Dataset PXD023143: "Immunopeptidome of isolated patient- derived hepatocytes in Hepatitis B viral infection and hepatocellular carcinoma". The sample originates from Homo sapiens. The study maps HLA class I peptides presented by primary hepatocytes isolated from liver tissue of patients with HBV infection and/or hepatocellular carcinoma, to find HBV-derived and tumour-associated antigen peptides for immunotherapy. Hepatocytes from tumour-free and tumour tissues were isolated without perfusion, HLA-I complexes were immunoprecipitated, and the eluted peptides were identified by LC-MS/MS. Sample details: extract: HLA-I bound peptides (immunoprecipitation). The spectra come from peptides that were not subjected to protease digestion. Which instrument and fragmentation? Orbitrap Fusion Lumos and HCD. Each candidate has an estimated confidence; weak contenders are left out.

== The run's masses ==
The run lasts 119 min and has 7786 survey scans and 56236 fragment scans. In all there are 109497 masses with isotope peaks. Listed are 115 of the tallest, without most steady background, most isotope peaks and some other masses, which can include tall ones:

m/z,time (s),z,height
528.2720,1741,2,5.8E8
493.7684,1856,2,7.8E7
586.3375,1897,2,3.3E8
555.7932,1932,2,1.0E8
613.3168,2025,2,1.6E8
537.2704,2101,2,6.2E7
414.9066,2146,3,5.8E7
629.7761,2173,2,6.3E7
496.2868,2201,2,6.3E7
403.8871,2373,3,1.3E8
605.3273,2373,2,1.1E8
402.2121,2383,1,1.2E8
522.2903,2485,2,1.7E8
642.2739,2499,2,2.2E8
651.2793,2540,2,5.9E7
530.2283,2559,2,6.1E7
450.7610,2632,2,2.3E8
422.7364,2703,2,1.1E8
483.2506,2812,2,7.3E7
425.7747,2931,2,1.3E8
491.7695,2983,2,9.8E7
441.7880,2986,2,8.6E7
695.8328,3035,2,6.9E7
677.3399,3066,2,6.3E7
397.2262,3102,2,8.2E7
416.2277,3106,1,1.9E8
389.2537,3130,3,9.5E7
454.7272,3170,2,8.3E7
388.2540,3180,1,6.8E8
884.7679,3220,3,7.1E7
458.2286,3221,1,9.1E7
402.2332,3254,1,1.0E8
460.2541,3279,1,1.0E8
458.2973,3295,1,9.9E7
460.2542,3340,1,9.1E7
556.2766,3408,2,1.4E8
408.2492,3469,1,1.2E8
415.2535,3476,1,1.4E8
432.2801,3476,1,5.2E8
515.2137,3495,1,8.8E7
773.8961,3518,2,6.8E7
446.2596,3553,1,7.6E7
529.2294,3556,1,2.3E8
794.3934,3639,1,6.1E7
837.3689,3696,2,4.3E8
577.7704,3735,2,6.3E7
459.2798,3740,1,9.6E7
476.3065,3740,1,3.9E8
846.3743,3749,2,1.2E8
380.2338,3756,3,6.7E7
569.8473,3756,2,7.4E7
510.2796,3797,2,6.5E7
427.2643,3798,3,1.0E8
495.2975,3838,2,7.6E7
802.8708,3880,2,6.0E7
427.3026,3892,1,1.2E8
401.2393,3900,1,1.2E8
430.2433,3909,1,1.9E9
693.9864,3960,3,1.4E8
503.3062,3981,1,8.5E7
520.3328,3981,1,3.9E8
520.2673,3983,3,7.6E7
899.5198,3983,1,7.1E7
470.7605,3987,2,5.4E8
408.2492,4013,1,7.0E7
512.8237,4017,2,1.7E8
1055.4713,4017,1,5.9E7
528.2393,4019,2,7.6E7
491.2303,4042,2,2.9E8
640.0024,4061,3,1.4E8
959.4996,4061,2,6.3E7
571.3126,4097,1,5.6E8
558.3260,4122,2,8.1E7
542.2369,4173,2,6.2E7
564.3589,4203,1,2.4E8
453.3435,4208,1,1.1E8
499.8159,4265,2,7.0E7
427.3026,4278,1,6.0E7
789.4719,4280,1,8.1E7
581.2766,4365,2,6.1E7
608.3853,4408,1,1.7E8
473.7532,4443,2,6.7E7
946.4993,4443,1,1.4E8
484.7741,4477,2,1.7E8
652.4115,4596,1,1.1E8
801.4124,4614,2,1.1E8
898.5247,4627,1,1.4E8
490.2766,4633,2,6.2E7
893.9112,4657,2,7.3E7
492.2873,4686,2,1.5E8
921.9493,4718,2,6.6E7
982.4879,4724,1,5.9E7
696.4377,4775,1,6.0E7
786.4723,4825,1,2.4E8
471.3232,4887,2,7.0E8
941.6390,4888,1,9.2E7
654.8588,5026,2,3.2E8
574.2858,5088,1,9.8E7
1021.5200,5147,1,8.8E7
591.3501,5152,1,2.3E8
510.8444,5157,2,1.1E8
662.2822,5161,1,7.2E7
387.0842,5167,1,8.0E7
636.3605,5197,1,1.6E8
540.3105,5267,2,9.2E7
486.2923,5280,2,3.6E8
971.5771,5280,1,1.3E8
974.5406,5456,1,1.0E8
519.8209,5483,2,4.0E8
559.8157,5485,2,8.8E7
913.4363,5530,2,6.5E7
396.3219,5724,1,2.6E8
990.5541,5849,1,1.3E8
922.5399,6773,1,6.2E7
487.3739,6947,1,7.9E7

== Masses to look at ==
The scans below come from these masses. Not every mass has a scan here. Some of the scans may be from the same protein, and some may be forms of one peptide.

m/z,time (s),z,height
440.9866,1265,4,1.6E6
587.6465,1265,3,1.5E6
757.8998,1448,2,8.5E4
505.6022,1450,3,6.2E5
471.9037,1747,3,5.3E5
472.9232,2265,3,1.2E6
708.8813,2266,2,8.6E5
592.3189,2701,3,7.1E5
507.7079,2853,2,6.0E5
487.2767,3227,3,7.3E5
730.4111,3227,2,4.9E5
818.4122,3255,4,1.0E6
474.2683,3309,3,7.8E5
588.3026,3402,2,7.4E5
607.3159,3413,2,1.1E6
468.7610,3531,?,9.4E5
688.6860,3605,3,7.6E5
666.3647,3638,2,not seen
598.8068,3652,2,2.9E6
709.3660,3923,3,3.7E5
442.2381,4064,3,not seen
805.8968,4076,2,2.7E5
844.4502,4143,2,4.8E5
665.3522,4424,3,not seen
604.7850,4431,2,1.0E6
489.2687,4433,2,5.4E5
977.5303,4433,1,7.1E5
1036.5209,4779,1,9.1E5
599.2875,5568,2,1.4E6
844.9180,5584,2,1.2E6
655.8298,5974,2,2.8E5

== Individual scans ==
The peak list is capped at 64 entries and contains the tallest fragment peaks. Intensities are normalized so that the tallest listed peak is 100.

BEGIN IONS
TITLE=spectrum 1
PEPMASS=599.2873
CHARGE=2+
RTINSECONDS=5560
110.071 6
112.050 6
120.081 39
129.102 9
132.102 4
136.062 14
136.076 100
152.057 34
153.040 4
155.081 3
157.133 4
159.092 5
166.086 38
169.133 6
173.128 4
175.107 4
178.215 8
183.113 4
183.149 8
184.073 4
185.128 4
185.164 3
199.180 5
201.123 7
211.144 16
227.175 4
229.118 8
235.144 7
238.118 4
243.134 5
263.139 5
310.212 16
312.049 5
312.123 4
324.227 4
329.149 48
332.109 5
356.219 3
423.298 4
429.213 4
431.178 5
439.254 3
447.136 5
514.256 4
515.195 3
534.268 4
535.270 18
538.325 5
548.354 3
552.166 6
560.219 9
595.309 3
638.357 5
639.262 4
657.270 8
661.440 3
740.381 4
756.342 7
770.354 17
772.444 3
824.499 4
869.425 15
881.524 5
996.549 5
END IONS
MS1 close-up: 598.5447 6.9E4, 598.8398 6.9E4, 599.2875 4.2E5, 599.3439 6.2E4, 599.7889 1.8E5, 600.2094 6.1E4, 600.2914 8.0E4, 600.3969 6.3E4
Fragment annotation: 120.081 [imm F] | 136.076 [imm Y] | 166.086 [y1] | 183.149 [int PL-CO] | 201.123 [a2] | 211.144 [int PL] | 229.118 [b2] | 235.144 [int VY-CO] | 263.139 [int VY] | 310.212 [int PLV] | 329.149 [y2] | 332.109 [int SDE] | 431.178 [b4] | 439.254 [int EPLV] | 447.136 [int DSDE] | 560.219 [b5] | 638.357 [y5] | 639.262 [b6-H2O] | 657.270 [b6] | 770.354 [b7] | 869.425 [b8]
Peptide candidates:
1) LDSDEPLVYF (confidence 99%)
Protein: Long-chain-fatty-acid--CoA ligase 1 (ACSL1, P33121)
Likely also present: TTDGYLLRLF (2+, m/z 599.83): 548.354 [y4] | 661.440 [y5] | 824.499 [y6] | 881.524 [y7] | 996.549 [y8]

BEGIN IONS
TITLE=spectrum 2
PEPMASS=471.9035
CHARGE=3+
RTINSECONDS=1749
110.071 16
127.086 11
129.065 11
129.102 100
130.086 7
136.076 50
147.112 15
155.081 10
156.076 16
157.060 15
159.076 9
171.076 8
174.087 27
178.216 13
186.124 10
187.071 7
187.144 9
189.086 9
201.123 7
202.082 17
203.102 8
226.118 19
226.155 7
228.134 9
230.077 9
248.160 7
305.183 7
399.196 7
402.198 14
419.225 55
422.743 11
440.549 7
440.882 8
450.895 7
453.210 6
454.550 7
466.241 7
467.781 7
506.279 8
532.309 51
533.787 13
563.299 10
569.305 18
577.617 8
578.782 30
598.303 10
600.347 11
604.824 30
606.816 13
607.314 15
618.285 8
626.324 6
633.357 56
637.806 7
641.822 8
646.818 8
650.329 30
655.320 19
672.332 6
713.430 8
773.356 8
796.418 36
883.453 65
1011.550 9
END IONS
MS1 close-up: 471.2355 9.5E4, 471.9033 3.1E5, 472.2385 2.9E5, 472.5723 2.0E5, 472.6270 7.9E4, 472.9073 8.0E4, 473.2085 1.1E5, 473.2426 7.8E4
Fragment annotation: 129.102 [y1-H2O] | 130.086 [y1-NH3] | 136.076 [imm Y] | 147.112 [y1] | 159.076 [int GT] | 174.087 [a2] | 202.082 [b2] | 228.134 [int LN] | 248.160 [y2] | 305.183 [y3] | 402.198 [y4-NH3] | 419.225 [y4] | 506.279 [y9^2+] | 532.309 [y5] | 563.299 [y10^2+] | 598.303 [y11-NH3^2+] | 606.816 [y11^2+] | 607.314 [y11^2+ M+1] | 618.285 [b6] | 633.357 [y6] | 641.822 [y12-NH3^2+] | 650.329 [y12^2+] | 796.418 [y7] | 883.453 [y8] | 1011.550 [y9]
Peptide candidates:
1) NSSNKSYTLNGTK (confidence 99%)
Protein: Glutaryl-CoA dehydrogenase, mitochondrial (GCDH, Q92947)

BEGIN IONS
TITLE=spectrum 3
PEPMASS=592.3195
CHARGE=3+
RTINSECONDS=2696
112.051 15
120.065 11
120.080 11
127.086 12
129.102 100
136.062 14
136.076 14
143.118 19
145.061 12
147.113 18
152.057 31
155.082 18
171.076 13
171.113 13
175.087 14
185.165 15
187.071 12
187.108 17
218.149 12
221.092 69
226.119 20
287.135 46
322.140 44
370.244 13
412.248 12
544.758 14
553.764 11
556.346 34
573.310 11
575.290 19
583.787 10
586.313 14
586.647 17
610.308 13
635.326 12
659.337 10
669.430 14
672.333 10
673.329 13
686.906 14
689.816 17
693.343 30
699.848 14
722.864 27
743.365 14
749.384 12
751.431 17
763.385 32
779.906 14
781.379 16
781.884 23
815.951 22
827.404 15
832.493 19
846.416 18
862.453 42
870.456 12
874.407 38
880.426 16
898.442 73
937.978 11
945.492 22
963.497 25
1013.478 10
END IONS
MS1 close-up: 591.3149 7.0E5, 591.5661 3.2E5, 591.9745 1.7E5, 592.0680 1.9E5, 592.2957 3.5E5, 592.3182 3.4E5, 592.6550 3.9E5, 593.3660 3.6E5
Fragment annotation: 129.102 [y1-H2O] | 136.076 [imm Y] | 145.061 [b2] | 147.113 [y1] | 218.149 [y2] | 544.758 [b9-H2O^2+] | 553.764 [b9^2+] | 556.346 [y5] | 573.310 [y14^3+] | 586.313 [precursor-H2O^3+] | 586.647 [precursor-NH3^3+] | 610.308 [b10^2+] | 669.430 [y6] | 686.906 [y11^2+] | 722.864 [b12^2+] | 751.431 [y12^2+] | 815.951 [y13^2+] | 832.493 [y7]
Peptide candidates:
1) GSEEQRQKYLPQLAK (confidence 99%)
Protein: Glutaryl-CoA dehydrogenase, mitochondrial (GCDH, Q92947)

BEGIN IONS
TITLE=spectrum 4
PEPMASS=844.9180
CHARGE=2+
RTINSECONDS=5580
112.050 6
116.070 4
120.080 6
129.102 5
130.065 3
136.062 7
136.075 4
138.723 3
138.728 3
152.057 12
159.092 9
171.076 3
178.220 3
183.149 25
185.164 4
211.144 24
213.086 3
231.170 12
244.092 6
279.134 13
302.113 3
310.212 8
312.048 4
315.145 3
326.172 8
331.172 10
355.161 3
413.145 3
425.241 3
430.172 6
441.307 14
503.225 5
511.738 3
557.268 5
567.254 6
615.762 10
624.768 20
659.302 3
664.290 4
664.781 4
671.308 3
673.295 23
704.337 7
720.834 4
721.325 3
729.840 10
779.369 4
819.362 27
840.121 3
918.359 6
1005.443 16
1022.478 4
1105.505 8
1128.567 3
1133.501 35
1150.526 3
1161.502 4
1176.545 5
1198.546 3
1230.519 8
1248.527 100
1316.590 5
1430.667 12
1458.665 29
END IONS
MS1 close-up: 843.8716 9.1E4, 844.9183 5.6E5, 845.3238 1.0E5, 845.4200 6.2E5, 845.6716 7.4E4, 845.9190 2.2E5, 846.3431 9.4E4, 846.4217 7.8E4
Fragment annotation: 120.080 [imm F] | 159.092 [imm W] | 183.149 [int PL-CO] | 211.144 [int PL] | 213.086 [int DP] | 231.170 [y2] | 244.092 [int QD] | 302.113 [int DW] | 310.212 [int PLV] | 315.145 [int WQ] | 326.172 [int DPL] | 331.172 [b3] | 425.241 [int DPLV] | 430.172 [int DWQ] | 441.307 [y4] | 503.225 [b8^2+] | 557.268 [b5] | 567.254 [b9^2+] | 615.762 [b10-H2O^2+] | 624.768 [b10^2+] | 664.290 [b11-H2O^2+] | 664.781 [b11-NH3^2+] | 673.295 [b11^2+] | 704.337 [b6] | 720.834 [b12-H2O^2+] | 721.325 [b12-NH3^2+] | 729.840 [b12^2+] | 779.369 [b13^2+] | 819.362 [b7] | 1005.443 [b8] | 1105.505 [a9] | 1133.501 [b9] | 1230.519 [b10-H2O] | 1248.527 [b10] | 1430.667 [a12] | 1458.665 [b12]
Peptide candidates:
1) SSRPEFDWQDPLVL (confidence 99%)
Protein: Glutaryl-CoA dehydrogenase, mitochondrial (GCDH, Q92947)

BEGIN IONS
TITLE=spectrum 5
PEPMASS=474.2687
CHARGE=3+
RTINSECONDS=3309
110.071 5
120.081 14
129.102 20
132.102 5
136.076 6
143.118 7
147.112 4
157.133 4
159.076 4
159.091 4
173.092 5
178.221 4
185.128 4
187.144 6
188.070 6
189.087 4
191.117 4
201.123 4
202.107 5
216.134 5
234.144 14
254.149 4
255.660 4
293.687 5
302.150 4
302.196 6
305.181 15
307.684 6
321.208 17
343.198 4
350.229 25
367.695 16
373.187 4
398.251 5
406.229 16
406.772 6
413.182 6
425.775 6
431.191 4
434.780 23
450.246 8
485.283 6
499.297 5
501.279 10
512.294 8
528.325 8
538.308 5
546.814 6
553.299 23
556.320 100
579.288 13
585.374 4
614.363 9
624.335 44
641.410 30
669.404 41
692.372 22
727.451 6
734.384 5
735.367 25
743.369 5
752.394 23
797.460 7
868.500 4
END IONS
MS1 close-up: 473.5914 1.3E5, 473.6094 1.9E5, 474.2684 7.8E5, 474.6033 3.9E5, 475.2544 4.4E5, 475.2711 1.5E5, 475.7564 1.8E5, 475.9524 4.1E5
Fragment annotation: 120.081 [imm F] | 129.102 [y1-H2O] | 147.112 [y1] | 157.133 [int AI-CO] | 159.076 [int TG] | 173.092 [int TA] | 185.128 [int AI] | 191.117 [b4-NH3^2+] | 216.134 [y2-H2O] | 234.144 [y2] | 305.181 [y3] | 343.198 [int AITG] | 367.695 [y7-H2O^2+] | 398.251 [b4] | 406.229 [y4] | 499.297 [b5] | 528.325 [a6] | 538.308 [b6-H2O] | 553.299 [y5] | 556.320 [b6] | 624.335 [y6] | 641.410 [a7] | 669.404 [b7] | 734.384 [y7-H2O] | 735.367 [y7-NH3] | 752.394 [y7] | 797.460 [b8] | 868.500 [b9]
Peptide candidates:
1) GRAITGIQAFTASK (confidence 99%)
Protein: Glutaryl-CoA dehydrogenase, mitochondrial (GCDH, Q92947)

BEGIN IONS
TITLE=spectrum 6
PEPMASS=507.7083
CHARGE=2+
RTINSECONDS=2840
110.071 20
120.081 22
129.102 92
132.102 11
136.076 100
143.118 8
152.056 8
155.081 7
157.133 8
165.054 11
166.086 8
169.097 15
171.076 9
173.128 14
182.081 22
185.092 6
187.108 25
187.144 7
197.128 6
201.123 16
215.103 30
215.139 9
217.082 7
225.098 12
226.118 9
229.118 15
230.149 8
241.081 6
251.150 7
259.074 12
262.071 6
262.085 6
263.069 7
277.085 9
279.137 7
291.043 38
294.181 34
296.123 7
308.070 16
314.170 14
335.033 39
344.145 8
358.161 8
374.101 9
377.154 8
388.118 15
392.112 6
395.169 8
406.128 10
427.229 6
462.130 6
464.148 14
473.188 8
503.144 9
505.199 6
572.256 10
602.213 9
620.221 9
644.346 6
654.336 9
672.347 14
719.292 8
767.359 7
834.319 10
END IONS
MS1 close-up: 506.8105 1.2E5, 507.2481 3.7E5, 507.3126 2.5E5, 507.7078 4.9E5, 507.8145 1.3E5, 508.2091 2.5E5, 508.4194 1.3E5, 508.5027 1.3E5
Fragment annotation: 136.076 [imm Y] | 182.081 [y1] | 187.108 [a2] | 215.103 [b2] | 296.123 [y2] | 314.170 [b3] | 344.145 [int DVE] | 358.161 [int VEE] | 388.118 [int EEM[Oxidation]-H2O] | 406.128 [int EEM[Oxidation]] | 473.188 [int DVEE] | 505.199 [int VEEM[Oxidation]] | 572.256 [b5] | 719.292 [b6]
Peptide candidates:
1) VDVEEM[Oxidation]NY (confidence 99%)
Protein: Long-chain-fatty-acid--CoA ligase 1 (ACSL1, P33121)

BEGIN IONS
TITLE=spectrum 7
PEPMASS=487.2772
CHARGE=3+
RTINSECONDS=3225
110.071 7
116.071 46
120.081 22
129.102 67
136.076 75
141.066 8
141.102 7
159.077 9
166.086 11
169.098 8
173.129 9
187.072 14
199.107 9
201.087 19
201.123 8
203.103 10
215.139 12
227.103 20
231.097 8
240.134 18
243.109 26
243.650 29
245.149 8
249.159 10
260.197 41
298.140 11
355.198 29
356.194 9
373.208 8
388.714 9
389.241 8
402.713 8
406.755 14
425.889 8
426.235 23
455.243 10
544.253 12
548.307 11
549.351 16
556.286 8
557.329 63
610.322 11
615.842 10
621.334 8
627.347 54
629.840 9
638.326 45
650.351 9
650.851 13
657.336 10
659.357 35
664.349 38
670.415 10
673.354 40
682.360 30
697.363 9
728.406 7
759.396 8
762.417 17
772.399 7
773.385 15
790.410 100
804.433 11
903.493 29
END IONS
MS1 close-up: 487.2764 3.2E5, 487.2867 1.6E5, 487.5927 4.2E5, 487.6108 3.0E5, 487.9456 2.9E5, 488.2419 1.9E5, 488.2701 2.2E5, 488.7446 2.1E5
Fragment annotation: 136.076 [imm Y] | 243.650 [y4^2+] | 260.197 [y2] | 298.140 [int APE] | 355.198 [int PEK] | 389.241 [y3] | 426.235 [int APEK] | 557.329 [y5] | 610.322 [b6-NH3] | 627.347 [b6] | 670.415 [y6] | 762.417 [a7] | 772.399 [b7-H2O] | 773.385 [b7-NH3] | 790.410 [b7] | 903.493 [b8]
Peptide candidates:
1) KLAQGEYIAPEKI (confidence 99%)
Protein: Long-chain-fatty-acid--CoA ligase 1 (ACSL1, P33121) (or a close relative)

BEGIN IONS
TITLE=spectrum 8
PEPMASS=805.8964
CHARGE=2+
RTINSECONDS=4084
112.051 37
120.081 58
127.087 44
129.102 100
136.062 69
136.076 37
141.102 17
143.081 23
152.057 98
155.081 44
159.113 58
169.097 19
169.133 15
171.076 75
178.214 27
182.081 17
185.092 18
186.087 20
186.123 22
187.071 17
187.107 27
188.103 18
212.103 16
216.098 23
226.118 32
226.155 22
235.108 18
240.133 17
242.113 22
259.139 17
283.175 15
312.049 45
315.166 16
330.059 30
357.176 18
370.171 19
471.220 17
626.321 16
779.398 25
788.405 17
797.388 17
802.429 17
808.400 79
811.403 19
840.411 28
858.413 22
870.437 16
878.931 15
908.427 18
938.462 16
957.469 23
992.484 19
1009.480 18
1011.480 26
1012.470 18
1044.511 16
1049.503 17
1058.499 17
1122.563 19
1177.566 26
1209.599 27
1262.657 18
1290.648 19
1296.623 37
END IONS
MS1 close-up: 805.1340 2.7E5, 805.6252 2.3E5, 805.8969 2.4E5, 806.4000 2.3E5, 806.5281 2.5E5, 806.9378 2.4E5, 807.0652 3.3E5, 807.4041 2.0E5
Fragment annotation: 136.076 [imm Y] | 159.113 [a2] | 169.097 [b2-H2O] | 182.081 [y1] | 187.107 [b2] | 235.108 [y2-H2O] | 315.166 [b3] | 471.220 [b5-H2O] | 626.321 [y5] | 797.388 [precursor-NH3^2+] | 1009.480 [y8] | 1122.563 [y9] | 1209.599 [y10] | 1296.623 [y11]
Peptide candidates:
1) SVQSSLVM[Oxidation]HPIYAY (confidence 98%)
Protein: Glutaryl-CoA dehydrogenase, mitochondrial (GCDH, Q92947)

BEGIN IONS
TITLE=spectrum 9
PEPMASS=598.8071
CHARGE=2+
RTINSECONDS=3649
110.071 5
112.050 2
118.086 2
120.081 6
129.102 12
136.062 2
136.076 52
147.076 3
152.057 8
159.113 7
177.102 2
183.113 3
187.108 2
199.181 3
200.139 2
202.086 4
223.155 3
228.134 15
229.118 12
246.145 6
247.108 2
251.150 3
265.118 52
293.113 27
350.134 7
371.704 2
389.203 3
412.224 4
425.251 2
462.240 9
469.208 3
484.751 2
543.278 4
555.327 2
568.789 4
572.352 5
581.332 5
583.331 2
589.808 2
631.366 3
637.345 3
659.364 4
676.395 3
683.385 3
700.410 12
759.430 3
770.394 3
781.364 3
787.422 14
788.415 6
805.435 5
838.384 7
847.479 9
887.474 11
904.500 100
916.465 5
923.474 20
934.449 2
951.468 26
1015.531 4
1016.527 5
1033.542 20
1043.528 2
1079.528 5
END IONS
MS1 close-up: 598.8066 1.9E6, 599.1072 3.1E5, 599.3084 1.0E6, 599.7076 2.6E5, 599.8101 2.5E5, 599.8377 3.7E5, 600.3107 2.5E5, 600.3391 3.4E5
Fragment annotation: 118.086 [y1] | 120.081 [imm F] | 136.076 [imm Y] | 228.134 [y2-H2O] | 229.118 [y2-NH3] | 246.145 [y2] | 265.118 [a2] | 293.113 [b2] | 350.134 [b3] | 555.327 [y5-NH3] | 572.352 [y5] | 683.385 [y6-NH3] | 700.410 [y6] | 781.364 [b6] | 838.384 [b7] | 847.479 [y7] | 887.474 [y8-NH3] | 904.500 [y8] | 923.474 [a8] | 934.449 [b8-NH3] | 951.468 [b8] | 1015.531 [y9-H2O] | 1016.527 [y9-H2O M+1] | 1033.542 [y9] | 1079.528 [b9]
Peptide candidates:
1) YEGFQRGIQV (confidence 99%)
Protein: Long-chain-fatty-acid--CoA ligase 1 (ACSL1, P33121)

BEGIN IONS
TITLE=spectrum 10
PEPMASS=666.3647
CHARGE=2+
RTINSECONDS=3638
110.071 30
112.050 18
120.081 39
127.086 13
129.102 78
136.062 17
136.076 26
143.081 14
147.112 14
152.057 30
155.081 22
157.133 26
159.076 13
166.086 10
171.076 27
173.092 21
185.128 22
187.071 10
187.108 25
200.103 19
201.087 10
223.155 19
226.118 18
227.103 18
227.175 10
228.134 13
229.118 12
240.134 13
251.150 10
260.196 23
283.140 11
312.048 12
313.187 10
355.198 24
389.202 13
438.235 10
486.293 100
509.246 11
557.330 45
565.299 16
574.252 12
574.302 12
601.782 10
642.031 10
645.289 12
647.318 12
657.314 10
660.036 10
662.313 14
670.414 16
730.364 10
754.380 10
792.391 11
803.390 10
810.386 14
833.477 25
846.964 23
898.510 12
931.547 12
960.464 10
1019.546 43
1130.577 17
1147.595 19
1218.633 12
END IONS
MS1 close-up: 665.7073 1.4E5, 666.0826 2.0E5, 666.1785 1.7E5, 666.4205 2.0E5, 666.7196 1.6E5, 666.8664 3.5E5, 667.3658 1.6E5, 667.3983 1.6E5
Compared with scan 7, the neutral mass is about 128.09 Da lighter. Recurring here: scan 7's y2, y5 and y6. Moved by the same mass: that scan's b7 to 662.313 (b6 here).
Fragment annotation: 136.076 [imm Y] | 157.133 [a2] | 185.128 [b2] | 260.196 [y2] | 313.187 [b3] | 355.198 [int PEK] | 486.293 [y4] | 557.330 [y5] | 565.299 [y10-H2O^2+] | 574.302 [y10^2+] | 645.289 [b6-NH3] | 662.313 [b6] | 670.414 [y6] | 833.477 [y7] | 1019.546 [y9] | 1130.577 [y10-NH3] | 1147.595 [y10] | 1218.633 [y11]
Peptide candidates:
1) LAQGEYIAPEKI (confidence 99%)
Protein: Long-chain-fatty-acid--CoA ligase 1 (ACSL1, P33121) (or a close relative)

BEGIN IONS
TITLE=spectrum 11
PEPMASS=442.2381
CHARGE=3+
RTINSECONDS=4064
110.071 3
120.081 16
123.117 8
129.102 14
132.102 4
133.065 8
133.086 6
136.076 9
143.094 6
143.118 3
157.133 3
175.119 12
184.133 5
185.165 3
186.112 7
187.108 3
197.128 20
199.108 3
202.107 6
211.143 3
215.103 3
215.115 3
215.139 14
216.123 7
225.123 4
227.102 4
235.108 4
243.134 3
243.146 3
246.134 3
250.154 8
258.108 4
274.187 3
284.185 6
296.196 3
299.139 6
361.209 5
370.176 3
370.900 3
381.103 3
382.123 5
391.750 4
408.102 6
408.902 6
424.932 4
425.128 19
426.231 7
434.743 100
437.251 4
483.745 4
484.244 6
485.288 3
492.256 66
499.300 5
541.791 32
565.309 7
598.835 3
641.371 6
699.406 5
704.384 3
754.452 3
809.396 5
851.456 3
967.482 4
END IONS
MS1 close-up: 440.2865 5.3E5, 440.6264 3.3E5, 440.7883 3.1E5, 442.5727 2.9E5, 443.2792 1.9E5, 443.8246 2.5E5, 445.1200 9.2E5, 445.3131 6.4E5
Fragment annotation: 120.081 [imm F] | 136.076 [imm Y] | 175.119 [y1] | 187.108 [int VD-CO] | 215.103 [int VD] | 215.139 [a2] | 225.123 [b2-H2O] | 243.134 [b2] | 274.187 [y2] | 361.209 [y5^2+] | 426.231 [y6-NH3^2+] | 434.743 [y6^2+] | 437.251 [y3] | 483.745 [y7-NH3^2+] | 492.256 [y7^2+] | 541.791 [y8^2+] | 565.309 [y4] | 704.384 [y5-NH3] | 851.456 [y6-NH3]
Peptide candidates:
1) ELVDFRQYVR (confidence 99%)
Protein: Long-chain-fatty-acid--CoA ligase 1 (ACSL1, P33121)

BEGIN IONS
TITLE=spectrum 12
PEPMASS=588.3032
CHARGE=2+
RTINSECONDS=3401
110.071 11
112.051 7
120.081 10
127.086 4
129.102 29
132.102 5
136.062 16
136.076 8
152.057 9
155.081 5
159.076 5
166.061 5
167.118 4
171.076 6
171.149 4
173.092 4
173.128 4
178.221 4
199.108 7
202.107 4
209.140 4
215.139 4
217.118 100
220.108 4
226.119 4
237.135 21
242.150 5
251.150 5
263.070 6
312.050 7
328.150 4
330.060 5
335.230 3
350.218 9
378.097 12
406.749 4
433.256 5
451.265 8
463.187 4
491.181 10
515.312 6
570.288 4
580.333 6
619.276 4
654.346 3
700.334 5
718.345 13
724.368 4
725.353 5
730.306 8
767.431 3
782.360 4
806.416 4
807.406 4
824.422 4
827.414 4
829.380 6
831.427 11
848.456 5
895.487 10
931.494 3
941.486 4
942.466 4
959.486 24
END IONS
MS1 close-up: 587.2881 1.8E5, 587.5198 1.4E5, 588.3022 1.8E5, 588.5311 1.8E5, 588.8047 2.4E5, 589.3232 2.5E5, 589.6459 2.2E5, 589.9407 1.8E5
Fragment annotation: 199.108 [y2-H2O] | 217.118 [y2] | 263.070 [b2] | 328.150 [y3-NH3] | 378.097 [b3] | 463.187 [a4] | 491.181 [b4] | 619.276 [b5] | 654.346 [b6-CH4SO] | 700.334 [b6-H2O] | 718.345 [b6] | 767.431 [b7-CH4SO] | 831.427 [b7] | 895.487 [b8-CH4SO] | 931.494 [a8] | 942.466 [b8-NH3] | 959.486 [b8]
Peptide candidates:
1) M[Oxidation]DDLKVLQPT (confidence 99%)
Protein: Long-chain-fatty-acid--CoA ligase 1 (ACSL1, P33121)

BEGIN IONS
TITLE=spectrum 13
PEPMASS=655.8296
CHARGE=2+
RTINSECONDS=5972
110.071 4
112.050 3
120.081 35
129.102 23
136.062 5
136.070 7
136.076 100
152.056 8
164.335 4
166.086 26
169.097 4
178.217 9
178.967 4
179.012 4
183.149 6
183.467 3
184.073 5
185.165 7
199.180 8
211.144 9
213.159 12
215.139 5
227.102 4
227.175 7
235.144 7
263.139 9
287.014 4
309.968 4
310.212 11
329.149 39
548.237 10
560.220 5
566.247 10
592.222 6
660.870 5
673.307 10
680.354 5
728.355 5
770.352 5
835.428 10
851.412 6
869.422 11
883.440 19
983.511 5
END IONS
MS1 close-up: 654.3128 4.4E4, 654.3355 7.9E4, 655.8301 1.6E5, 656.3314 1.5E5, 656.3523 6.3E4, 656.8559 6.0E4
Compared with scan 1, this peptide measures about 113.08 Da heavier. Shared peaks include that scan's y1 and y2. Moved by the same mass: that scan's b5 to 673.307 (b6 here), b6 to 770.352 (b7 here), b7 to 883.440 (b8 here).
Fragment annotation: 120.081 [imm F] | 136.076 [imm Y] | 166.086 [y1] | 183.149 [int PL-CO] | 185.165 [int LV-CO] | 199.180 [a2] | 211.144 [int PL] | 213.159 [int LV] | 227.102 [int EP] | 227.175 [b2] | 235.144 [int VY-CO] | 263.139 [int VY] | 310.212 [int PLV] | 329.149 [y2] | 673.307 [b6] | 770.352 [b7] | 883.440 [b8]
Peptide candidates:
1) LLDSDEPLVYF (confidence 99%)
Protein: Long-chain-fatty-acid--CoA ligase 1 (ACSL1, P33121)

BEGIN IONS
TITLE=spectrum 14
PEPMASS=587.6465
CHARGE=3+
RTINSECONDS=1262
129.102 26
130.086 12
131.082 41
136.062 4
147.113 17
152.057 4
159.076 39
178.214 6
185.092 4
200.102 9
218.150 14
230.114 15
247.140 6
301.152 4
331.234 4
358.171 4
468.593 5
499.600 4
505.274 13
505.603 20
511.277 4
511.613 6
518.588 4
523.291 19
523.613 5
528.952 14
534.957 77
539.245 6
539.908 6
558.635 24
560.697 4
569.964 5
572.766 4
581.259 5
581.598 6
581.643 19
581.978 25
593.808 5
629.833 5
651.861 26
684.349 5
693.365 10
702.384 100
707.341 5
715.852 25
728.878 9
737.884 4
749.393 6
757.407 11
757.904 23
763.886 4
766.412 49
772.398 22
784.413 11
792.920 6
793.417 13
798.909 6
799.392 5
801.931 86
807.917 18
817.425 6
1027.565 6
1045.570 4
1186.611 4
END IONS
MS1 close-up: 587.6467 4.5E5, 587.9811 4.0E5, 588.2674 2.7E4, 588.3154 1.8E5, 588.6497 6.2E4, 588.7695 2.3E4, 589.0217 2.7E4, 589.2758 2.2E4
Fragment annotation: 129.102 [y1-H2O] | 130.086 [y1-NH3] | 131.082 [a2] | 147.113 [y1] | 159.076 [b2] | 200.102 [int AQ] | 218.150 [y2] | 230.114 [b3] | 301.152 [int AQT] | 331.234 [y3] | 358.171 [b4] | 511.277 [y14^3+] | 511.613 [y14^3+ M+1] | 523.291 [y10^2+] | 534.957 [y15^3+] | 558.635 [y16^3+] | 581.643 [precursor-H2O^3+] | 581.978 [precursor-H2O^3+ M+1] | 651.861 [y12^2+] | 702.384 [y13^2+] | 707.341 [b14-NH3^2+] | 715.852 [b14^2+] | 757.904 [y14-NH3^2+] | 763.886 [b15-NH3^2+] | 766.412 [y14^2+] | 772.398 [b15^2+] | 792.920 [y15-H2O^2+] | 793.417 [y15-NH3^2+] | 798.909 [b16-H2O^2+] | 801.931 [y15^2+] | 807.917 [b16^2+] | 1027.565 [y10-H2O] | 1045.570 [y10]
Peptide candidates:
1) SAAQTEKGGRTQSQLAK (confidence 99%)
Protein: Glutaryl-CoA dehydrogenase, mitochondrial (GCDH, Q92947)

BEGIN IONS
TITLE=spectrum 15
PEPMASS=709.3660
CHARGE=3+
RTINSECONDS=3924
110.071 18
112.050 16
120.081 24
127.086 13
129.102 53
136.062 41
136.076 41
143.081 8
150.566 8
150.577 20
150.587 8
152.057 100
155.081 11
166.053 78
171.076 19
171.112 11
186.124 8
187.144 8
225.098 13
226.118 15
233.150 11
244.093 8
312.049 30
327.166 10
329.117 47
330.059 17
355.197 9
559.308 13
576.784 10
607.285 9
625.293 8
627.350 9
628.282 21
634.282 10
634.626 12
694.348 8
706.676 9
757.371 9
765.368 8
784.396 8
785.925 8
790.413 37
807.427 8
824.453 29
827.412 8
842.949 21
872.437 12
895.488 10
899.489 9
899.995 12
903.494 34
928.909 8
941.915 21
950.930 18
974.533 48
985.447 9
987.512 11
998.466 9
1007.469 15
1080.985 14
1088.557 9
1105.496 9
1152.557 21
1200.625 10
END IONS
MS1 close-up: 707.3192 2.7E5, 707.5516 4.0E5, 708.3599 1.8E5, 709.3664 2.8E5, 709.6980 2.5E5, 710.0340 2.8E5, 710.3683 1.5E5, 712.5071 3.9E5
Compared with scan 7, the neutral mass is about 666.27 Da heavier. The peaks in common include scan 7's b6, b7 and b8. Shifted by that mass, divided by the ion's charge: scan 7's y4^2+ to 576.784 (y9^2+ here).
Fragment annotation: 136.076 [imm Y] | 166.053 [y1] | 329.117 [y2] | 355.197 [int PEK] | 576.784 [y9^2+] | 627.350 [b6] | 785.925 [b14^2+] | 790.413 [b7] | 842.949 [b15^2+] | 899.489 [b16^2+] | 899.995 [b16^2+ M+1] | 903.494 [b8] | 974.533 [b9] | 1088.557 [y9-CH4SO] | 1152.557 [y9] | 1200.625 [b11]
Peptide candidates:
1) KLAQGEYIAPEKIENIYM[Oxidation] (confidence 99%)
Protein: Long-chain-fatty-acid--CoA ligase 1 (ACSL1, P33121)

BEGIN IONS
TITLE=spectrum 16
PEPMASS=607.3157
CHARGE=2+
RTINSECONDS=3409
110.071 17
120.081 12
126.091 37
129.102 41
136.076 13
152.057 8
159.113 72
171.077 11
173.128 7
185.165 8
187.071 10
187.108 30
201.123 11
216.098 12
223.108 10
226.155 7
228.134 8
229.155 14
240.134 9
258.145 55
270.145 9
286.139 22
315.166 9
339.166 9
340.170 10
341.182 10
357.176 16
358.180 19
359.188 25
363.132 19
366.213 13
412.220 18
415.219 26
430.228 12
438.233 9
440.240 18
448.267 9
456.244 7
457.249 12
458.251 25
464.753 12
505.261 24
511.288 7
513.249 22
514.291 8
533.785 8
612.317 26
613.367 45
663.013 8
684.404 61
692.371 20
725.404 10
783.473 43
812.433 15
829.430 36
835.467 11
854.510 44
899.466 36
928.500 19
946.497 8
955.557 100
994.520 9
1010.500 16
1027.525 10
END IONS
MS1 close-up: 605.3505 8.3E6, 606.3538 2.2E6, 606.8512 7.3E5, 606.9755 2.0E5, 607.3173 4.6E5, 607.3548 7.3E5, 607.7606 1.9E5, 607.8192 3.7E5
Compared with scan 8, the neutral mass is about 397.16 Da lighter. The peaks in common include that scan's b2 and b3. Moved by the same mass: that scan's y5 to 229.155 (y2 here), y8 to 612.317 (y5 here), y9 to 725.404 (y6 here), y10 to 812.433 (y7 here), y11 to 899.466 (y8 here).
Fragment annotation: 110.071 [imm H] | 159.113 [a2] | 187.108 [b2] | 229.155 [y2] | 315.166 [b3] | 366.213 [y3] | 505.261 [y9-H2O^2+] | 513.249 [y4] | 612.317 [y5] | 725.404 [y6] | 812.433 [y7] | 835.467 [y8-CH4SO] | 899.466 [y8] | 1010.500 [y9-NH3] | 1027.525 [y9]
Peptide candidates:
1) SVQSSLVM[Oxidation]HPI (confidence 99%)
Protein: Glutaryl-CoA dehydrogenase, mitochondrial (GCDH, Q92947)

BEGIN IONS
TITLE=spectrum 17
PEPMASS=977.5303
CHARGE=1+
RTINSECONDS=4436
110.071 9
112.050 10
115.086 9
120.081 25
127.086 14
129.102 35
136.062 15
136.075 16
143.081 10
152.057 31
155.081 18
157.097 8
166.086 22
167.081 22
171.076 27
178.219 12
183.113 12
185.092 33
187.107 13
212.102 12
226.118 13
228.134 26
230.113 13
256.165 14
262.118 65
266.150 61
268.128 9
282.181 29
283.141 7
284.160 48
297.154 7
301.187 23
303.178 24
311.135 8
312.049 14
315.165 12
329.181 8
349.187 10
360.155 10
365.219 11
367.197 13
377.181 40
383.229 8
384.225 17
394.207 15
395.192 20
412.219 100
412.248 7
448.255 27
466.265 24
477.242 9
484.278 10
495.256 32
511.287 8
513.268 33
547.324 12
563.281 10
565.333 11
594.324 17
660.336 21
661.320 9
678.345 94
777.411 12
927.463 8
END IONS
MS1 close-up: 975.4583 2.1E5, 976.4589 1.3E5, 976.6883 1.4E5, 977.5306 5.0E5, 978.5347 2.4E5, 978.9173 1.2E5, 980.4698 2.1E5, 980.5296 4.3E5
Fragment annotation: 120.081 [imm F] | 166.086 [y1] | 266.150 [int VPS-H2O] | 284.160 [int VPS] | 297.154 [int SVQ-H2O] | 315.165 [int SVQ] | 329.181 [int VQT] | 377.181 [y3-H2O] | 383.229 [int VPSV] | 395.192 [y3] | 412.219 [int PSVQ] | 466.265 [b5-H2O] | 484.278 [b5] | 513.268 [int PSVQT] | 563.281 [y5-H2O] | 565.333 [b6-H2O] | 660.336 [y6-H2O] | 661.320 [y6-NH3] | 678.345 [y6] | 777.411 [y7]
Peptide candidates:
1) VTVPSVQTF (confidence 99%)
Protein: Synaptic vesicle membrane protein VAT-1 homolog (VAT1, Q99536)

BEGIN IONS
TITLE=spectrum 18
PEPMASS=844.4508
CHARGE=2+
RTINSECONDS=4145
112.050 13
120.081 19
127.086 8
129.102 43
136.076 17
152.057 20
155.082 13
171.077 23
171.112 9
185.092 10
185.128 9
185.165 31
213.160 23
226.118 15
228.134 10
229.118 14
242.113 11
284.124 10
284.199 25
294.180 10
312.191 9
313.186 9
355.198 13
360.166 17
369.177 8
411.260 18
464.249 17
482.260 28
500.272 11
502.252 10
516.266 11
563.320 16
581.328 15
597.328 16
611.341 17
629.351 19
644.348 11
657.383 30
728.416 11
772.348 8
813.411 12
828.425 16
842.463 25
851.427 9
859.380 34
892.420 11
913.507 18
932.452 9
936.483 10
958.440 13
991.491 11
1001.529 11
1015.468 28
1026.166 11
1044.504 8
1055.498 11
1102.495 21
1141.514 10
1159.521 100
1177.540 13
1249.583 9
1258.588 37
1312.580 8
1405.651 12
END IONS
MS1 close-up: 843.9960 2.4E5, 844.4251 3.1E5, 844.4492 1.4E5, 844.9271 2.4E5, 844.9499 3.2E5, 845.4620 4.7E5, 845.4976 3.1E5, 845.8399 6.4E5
Compared with scan 10, this peptide measures about 356.17 Da heavier. The peaks in common include that scan's b2 and b3. Shifted by that mass: that scan's y4 to 842.463 (y7 here), y5 to 913.507 (y8 here).
Fragment annotation: 136.076 [imm Y] | 185.128 [b2] | 228.134 [y2-H2O] | 229.118 [y2-NH3] | 313.186 [b3] | 828.425 [b8-H2O] | 842.463 [y7] | 913.507 [y8] | 1055.498 [b10-NH3]
Peptide candidates:
1) LAQGEYIAPEKIENI (confidence 90%)
Protein: Long-chain-fatty-acid--CoA ligase 1 (ACSL1, P33121) (or a close relative)

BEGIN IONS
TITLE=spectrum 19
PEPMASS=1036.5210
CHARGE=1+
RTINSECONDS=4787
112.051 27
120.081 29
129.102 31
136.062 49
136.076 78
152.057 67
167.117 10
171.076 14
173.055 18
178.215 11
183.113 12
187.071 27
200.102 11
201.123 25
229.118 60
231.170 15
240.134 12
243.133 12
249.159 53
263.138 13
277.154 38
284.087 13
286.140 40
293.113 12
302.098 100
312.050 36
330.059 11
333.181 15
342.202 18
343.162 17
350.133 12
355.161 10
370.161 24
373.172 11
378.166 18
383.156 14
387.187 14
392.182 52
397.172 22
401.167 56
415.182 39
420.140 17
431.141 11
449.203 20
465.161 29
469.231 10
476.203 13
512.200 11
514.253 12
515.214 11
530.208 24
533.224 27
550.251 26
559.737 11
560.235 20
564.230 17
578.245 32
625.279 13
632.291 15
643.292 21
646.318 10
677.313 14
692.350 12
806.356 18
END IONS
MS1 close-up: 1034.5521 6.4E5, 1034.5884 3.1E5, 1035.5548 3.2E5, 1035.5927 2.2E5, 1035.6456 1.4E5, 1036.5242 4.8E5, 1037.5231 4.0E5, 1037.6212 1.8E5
Fragment annotation: 136.076 [imm Y] | 231.170 [y2] | 249.159 [a2] | 277.154 [b2] | 284.087 [int DGE-H2O] | 286.140 [int LDG] | 302.098 [int DGE] | 342.202 [y3-H2O] | 392.182 [b3] | 401.167 [int DGEV] | 415.182 [int LDGE] | 449.203 [b4] | 550.251 [a5] | 560.235 [b5-H2O] | 578.245 [b5] | 677.313 [b6] | 806.356 [b7]
Peptide candidates:
1) YLDGEVELV (confidence 99%)
Protein: Synaptic vesicle membrane protein VAT-1 homolog (VAT1, Q99536)

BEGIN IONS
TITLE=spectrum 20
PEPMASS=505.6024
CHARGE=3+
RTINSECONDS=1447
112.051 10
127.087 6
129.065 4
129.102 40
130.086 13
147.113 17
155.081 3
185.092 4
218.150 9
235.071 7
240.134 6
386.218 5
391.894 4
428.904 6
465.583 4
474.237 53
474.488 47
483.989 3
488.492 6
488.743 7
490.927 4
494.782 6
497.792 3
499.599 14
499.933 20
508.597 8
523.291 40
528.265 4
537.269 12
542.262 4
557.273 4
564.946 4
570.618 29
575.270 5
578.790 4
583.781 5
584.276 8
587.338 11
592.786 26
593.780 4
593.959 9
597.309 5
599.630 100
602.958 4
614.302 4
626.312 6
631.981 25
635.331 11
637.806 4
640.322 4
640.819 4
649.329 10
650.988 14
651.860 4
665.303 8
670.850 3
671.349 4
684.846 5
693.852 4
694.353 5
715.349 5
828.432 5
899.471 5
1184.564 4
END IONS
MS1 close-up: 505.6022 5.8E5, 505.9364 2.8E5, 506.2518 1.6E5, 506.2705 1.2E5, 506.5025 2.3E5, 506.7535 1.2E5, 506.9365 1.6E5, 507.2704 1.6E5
Relative to scan 14, the neutral mass is about 246.13 Da lighter. The peaks in common include scan 14's y1, y2, y10^2+ and y12^2+. Shifted by that mass, divided by the ion's charge: that scan's b14^2+ to 592.786 (b11^2+ here), b15^2+ to 649.329 (b12^2+ here), b16^2+ to 684.846 (b13^2+ here).
Fragment annotation: 129.102 [y1-H2O] | 130.086 [y1-NH3] | 147.113 [y1] | 185.092 [a2] | 218.150 [y2] | 386.218 [int RTQ] | 391.894 [y11^3+] | 494.782 [y9^2+] | 499.599 [precursor-H2O^3+] | 499.933 [precursor-H2O^3+ M+1] | 523.291 [y10^2+] | 583.781 [b11-H2O^2+] | 587.338 [y11^2+] | 592.786 [b11^2+] | 640.322 [b12-H2O^2+] | 640.819 [b12-NH3^2+] | 649.329 [b12^2+] | 651.860 [y12^2+] | 684.846 [b13^2+] | 1184.564 [b11]
Peptide candidates:
1) [Gln->pyro-Glu]-QTEKGGRTQSQLAK (confidence 99%)
Protein: Glutaryl-CoA dehydrogenase, mitochondrial (GCDH, Q92947)

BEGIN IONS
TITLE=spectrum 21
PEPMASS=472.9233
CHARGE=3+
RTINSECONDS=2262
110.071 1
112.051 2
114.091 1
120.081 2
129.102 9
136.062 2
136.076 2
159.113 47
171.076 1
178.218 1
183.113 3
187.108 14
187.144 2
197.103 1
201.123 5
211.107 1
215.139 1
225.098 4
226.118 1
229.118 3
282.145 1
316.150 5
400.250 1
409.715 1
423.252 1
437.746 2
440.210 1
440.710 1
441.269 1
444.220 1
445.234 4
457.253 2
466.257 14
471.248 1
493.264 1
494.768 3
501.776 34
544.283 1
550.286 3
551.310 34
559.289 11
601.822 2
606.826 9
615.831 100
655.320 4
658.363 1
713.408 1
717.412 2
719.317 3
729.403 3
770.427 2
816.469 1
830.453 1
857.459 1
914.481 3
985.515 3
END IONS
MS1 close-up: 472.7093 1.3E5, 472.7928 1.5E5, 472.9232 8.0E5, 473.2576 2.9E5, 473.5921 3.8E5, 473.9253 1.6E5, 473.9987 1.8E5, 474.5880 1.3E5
Fragment annotation: 114.091 [y1-H2O] | 159.113 [a2] | 187.108 [b2] | 201.123 [int VE-CO] | 211.107 [int VE-H2O] | 229.118 [int VE] | 316.150 [b3] | 437.746 [y9^2+] | 441.269 [int GARR] | 457.253 [y10-H2O^2+] | 466.257 [y10^2+] | 493.264 [y11-NH3^2+] | 501.776 [y11^2+] | 551.310 [y12^2+] | 606.826 [y13-H2O^2+] | 615.831 [y13^2+] | 713.408 [y7-NH3] | 770.427 [y8-NH3] | 857.459 [y9-NH3] | 914.481 [y10-NH3] | 985.515 [y11-NH3]
Peptide candidates:
1) SVEVAGSGGARRSAL (confidence 90%)
Protein: Long-chain-fatty-acid--CoA ligase 1 (ACSL1, P33121)

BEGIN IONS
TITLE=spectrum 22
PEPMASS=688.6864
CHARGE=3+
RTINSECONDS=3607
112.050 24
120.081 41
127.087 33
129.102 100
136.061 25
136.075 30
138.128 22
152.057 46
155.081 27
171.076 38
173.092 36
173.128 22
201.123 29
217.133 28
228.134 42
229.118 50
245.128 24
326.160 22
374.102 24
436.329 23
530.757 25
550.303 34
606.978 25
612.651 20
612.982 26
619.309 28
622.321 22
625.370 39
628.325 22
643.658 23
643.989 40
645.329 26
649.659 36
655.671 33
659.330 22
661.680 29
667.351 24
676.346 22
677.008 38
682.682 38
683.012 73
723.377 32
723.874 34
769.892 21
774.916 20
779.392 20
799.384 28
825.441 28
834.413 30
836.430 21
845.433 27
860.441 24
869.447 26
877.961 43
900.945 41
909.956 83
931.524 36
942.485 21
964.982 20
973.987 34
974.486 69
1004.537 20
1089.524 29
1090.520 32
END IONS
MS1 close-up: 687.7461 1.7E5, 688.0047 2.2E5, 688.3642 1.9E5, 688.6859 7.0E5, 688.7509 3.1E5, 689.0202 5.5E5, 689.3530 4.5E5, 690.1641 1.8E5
Fragment annotation: 120.081 [imm F] | 228.134 [y2-H2O] | 229.118 [y2-NH3] | 374.102 [b3-H2O] | 530.757 [b9^2+] | 619.309 [y5] | 659.330 [b12^2+] | 667.351 [precursor-CH4SO^3+] | 682.682 [precursor-H2O^3+] | 683.012 [precursor-NH3^3+] | 723.377 [b13^2+] | 723.874 [b13^2+ M+1] | 799.384 [b7-H2O] | 836.430 [b15-H2O^2+] | 845.433 [b15^2+] | 900.945 [b16-H2O^2+] | 909.956 [b16^2+] | 964.982 [b17-H2O^2+] | 973.987 [b17^2+] | 974.486 [b17^2+ M+1] | 1004.537 [y9]
Peptide candidates:
1) EDM[Oxidation]VRLGKDSGLKPFEQV (confidence 90%)
Protein: Long-chain-fatty-acid--CoA ligase 1 (ACSL1, P33121)

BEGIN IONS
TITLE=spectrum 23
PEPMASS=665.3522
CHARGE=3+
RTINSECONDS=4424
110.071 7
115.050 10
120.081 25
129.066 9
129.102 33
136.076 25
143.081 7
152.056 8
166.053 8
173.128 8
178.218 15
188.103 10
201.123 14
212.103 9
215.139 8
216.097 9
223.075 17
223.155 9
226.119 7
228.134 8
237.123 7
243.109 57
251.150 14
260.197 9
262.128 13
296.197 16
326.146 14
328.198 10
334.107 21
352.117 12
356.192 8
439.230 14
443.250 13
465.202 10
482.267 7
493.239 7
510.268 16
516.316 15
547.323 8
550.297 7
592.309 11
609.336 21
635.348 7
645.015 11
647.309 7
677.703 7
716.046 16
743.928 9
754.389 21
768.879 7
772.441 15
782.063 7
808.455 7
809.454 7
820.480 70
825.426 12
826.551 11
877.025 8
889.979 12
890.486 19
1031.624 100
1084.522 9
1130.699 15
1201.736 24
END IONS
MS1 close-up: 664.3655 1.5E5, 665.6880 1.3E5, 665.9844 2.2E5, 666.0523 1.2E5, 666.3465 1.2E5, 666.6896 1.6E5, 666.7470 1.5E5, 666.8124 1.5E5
Fragment annotation: 110.071 [imm H] | 136.076 [imm Y] | 188.103 [a2] | 216.097 [b2] | 743.928 [y14^2+] | 808.455 [y15^2+] | 826.551 [y8] | 889.979 [y16^2+] | 890.486 [y16^2+ M+1]
Peptide candidates:
1) NTYEGTHDIHALILGRAI (confidence 60%)
Protein: Glutaryl-CoA dehydrogenase, mitochondrial (GCDH, Q92947), if the peptide is right

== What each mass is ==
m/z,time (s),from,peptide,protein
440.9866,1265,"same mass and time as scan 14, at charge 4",SAAQTEKGGRTQSQLAK,GCDH
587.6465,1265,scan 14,SAAQTEKGGRTQSQLAK,GCDH
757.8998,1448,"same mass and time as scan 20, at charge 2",[Gln->pyro-Glu]-QTEKGGRTQSQLAK,GCDH
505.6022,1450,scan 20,[Gln->pyro-Glu]-QTEKGGRTQSQLAK,GCDH
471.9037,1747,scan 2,NSSNKSYTLNGTK,GCDH
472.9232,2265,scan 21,SVEVAGSGGARRSAL,ACSL1
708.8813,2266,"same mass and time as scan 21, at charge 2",SVEVAGSGGARRSAL,ACSL1
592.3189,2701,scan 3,GSEEQRQKYLPQLAK,GCDH
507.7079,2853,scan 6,VDVEEM[Oxidation]NY,ACSL1
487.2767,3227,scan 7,KLAQGEYIAPEKI,ACSL1 (or a close relative)
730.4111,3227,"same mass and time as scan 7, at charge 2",KLAQGEYIAPEKI,ACSL1 (or a close relative)
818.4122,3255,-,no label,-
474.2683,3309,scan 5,GRAITGIQAFTASK,GCDH
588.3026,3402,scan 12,M[Oxidation]DDLKVLQPT,ACSL1
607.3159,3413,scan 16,SVQSSLVM[Oxidation]HPI,GCDH
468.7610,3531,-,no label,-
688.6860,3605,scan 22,EDM[Oxidation]VRLGKDSGLKPFEQV,ACSL1
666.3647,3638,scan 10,LAQGEYIAPEKI,ACSL1 (or a close relative)
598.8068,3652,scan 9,YEGFQRGIQV,ACSL1
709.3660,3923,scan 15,KLAQGEYIAPEKIENIYM[Oxidation],ACSL1
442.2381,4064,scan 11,ELVDFRQYVR,ACSL1
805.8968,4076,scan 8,SVQSSLVM[Oxidation]HPIYAY,GCDH
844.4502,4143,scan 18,LAQGEYIAPEKIENI,ACSL1 (or a close relative)
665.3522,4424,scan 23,NTYEGTHDIHALILGRAI (uncertain),"GCDH, if the peptide is right"
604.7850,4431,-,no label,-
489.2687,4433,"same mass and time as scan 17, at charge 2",VTVPSVQTF,VAT1
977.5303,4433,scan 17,VTVPSVQTF,VAT1
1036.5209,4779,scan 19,YLDGEVELV,VAT1
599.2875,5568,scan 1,LDSDEPLVYF,ACSL1
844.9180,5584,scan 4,SSRPEFDWQDPLVL,GCDH
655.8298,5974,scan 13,LLDSDEPLVYF,ACSL1

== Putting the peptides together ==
- Scans 1, 6, 7, 9, 10, 11, 12, 13, 15, 18, 21 and 22: 12 peptides of Long-chain-fatty-acid--CoA ligase 1 (ACSL1, P33121). These scans cover residues 14-23, 61-85, 93-102, 352-361, 492-499, 561-578 and 636-653 of its 698 residues. 3 of the peptides could also come from a close relative.
- Scans 2, 3, 4, 5, 8, 14, 16 and 20: 8 peptides of Glutaryl-CoA dehydrogenase, mitochondrial (GCDH, Q92947). These scans cover residues 26-56, 142-170, 198-210 and 425-438 of its 438 residues. Scan 23 may belong here too.
- Scans 17 and 19: 2 peptides of Synaptic vesicle membrane protein VAT-1 homolog (VAT1, Q99536). These scans cover residues 147-155 and 330-338 of its 393 residues.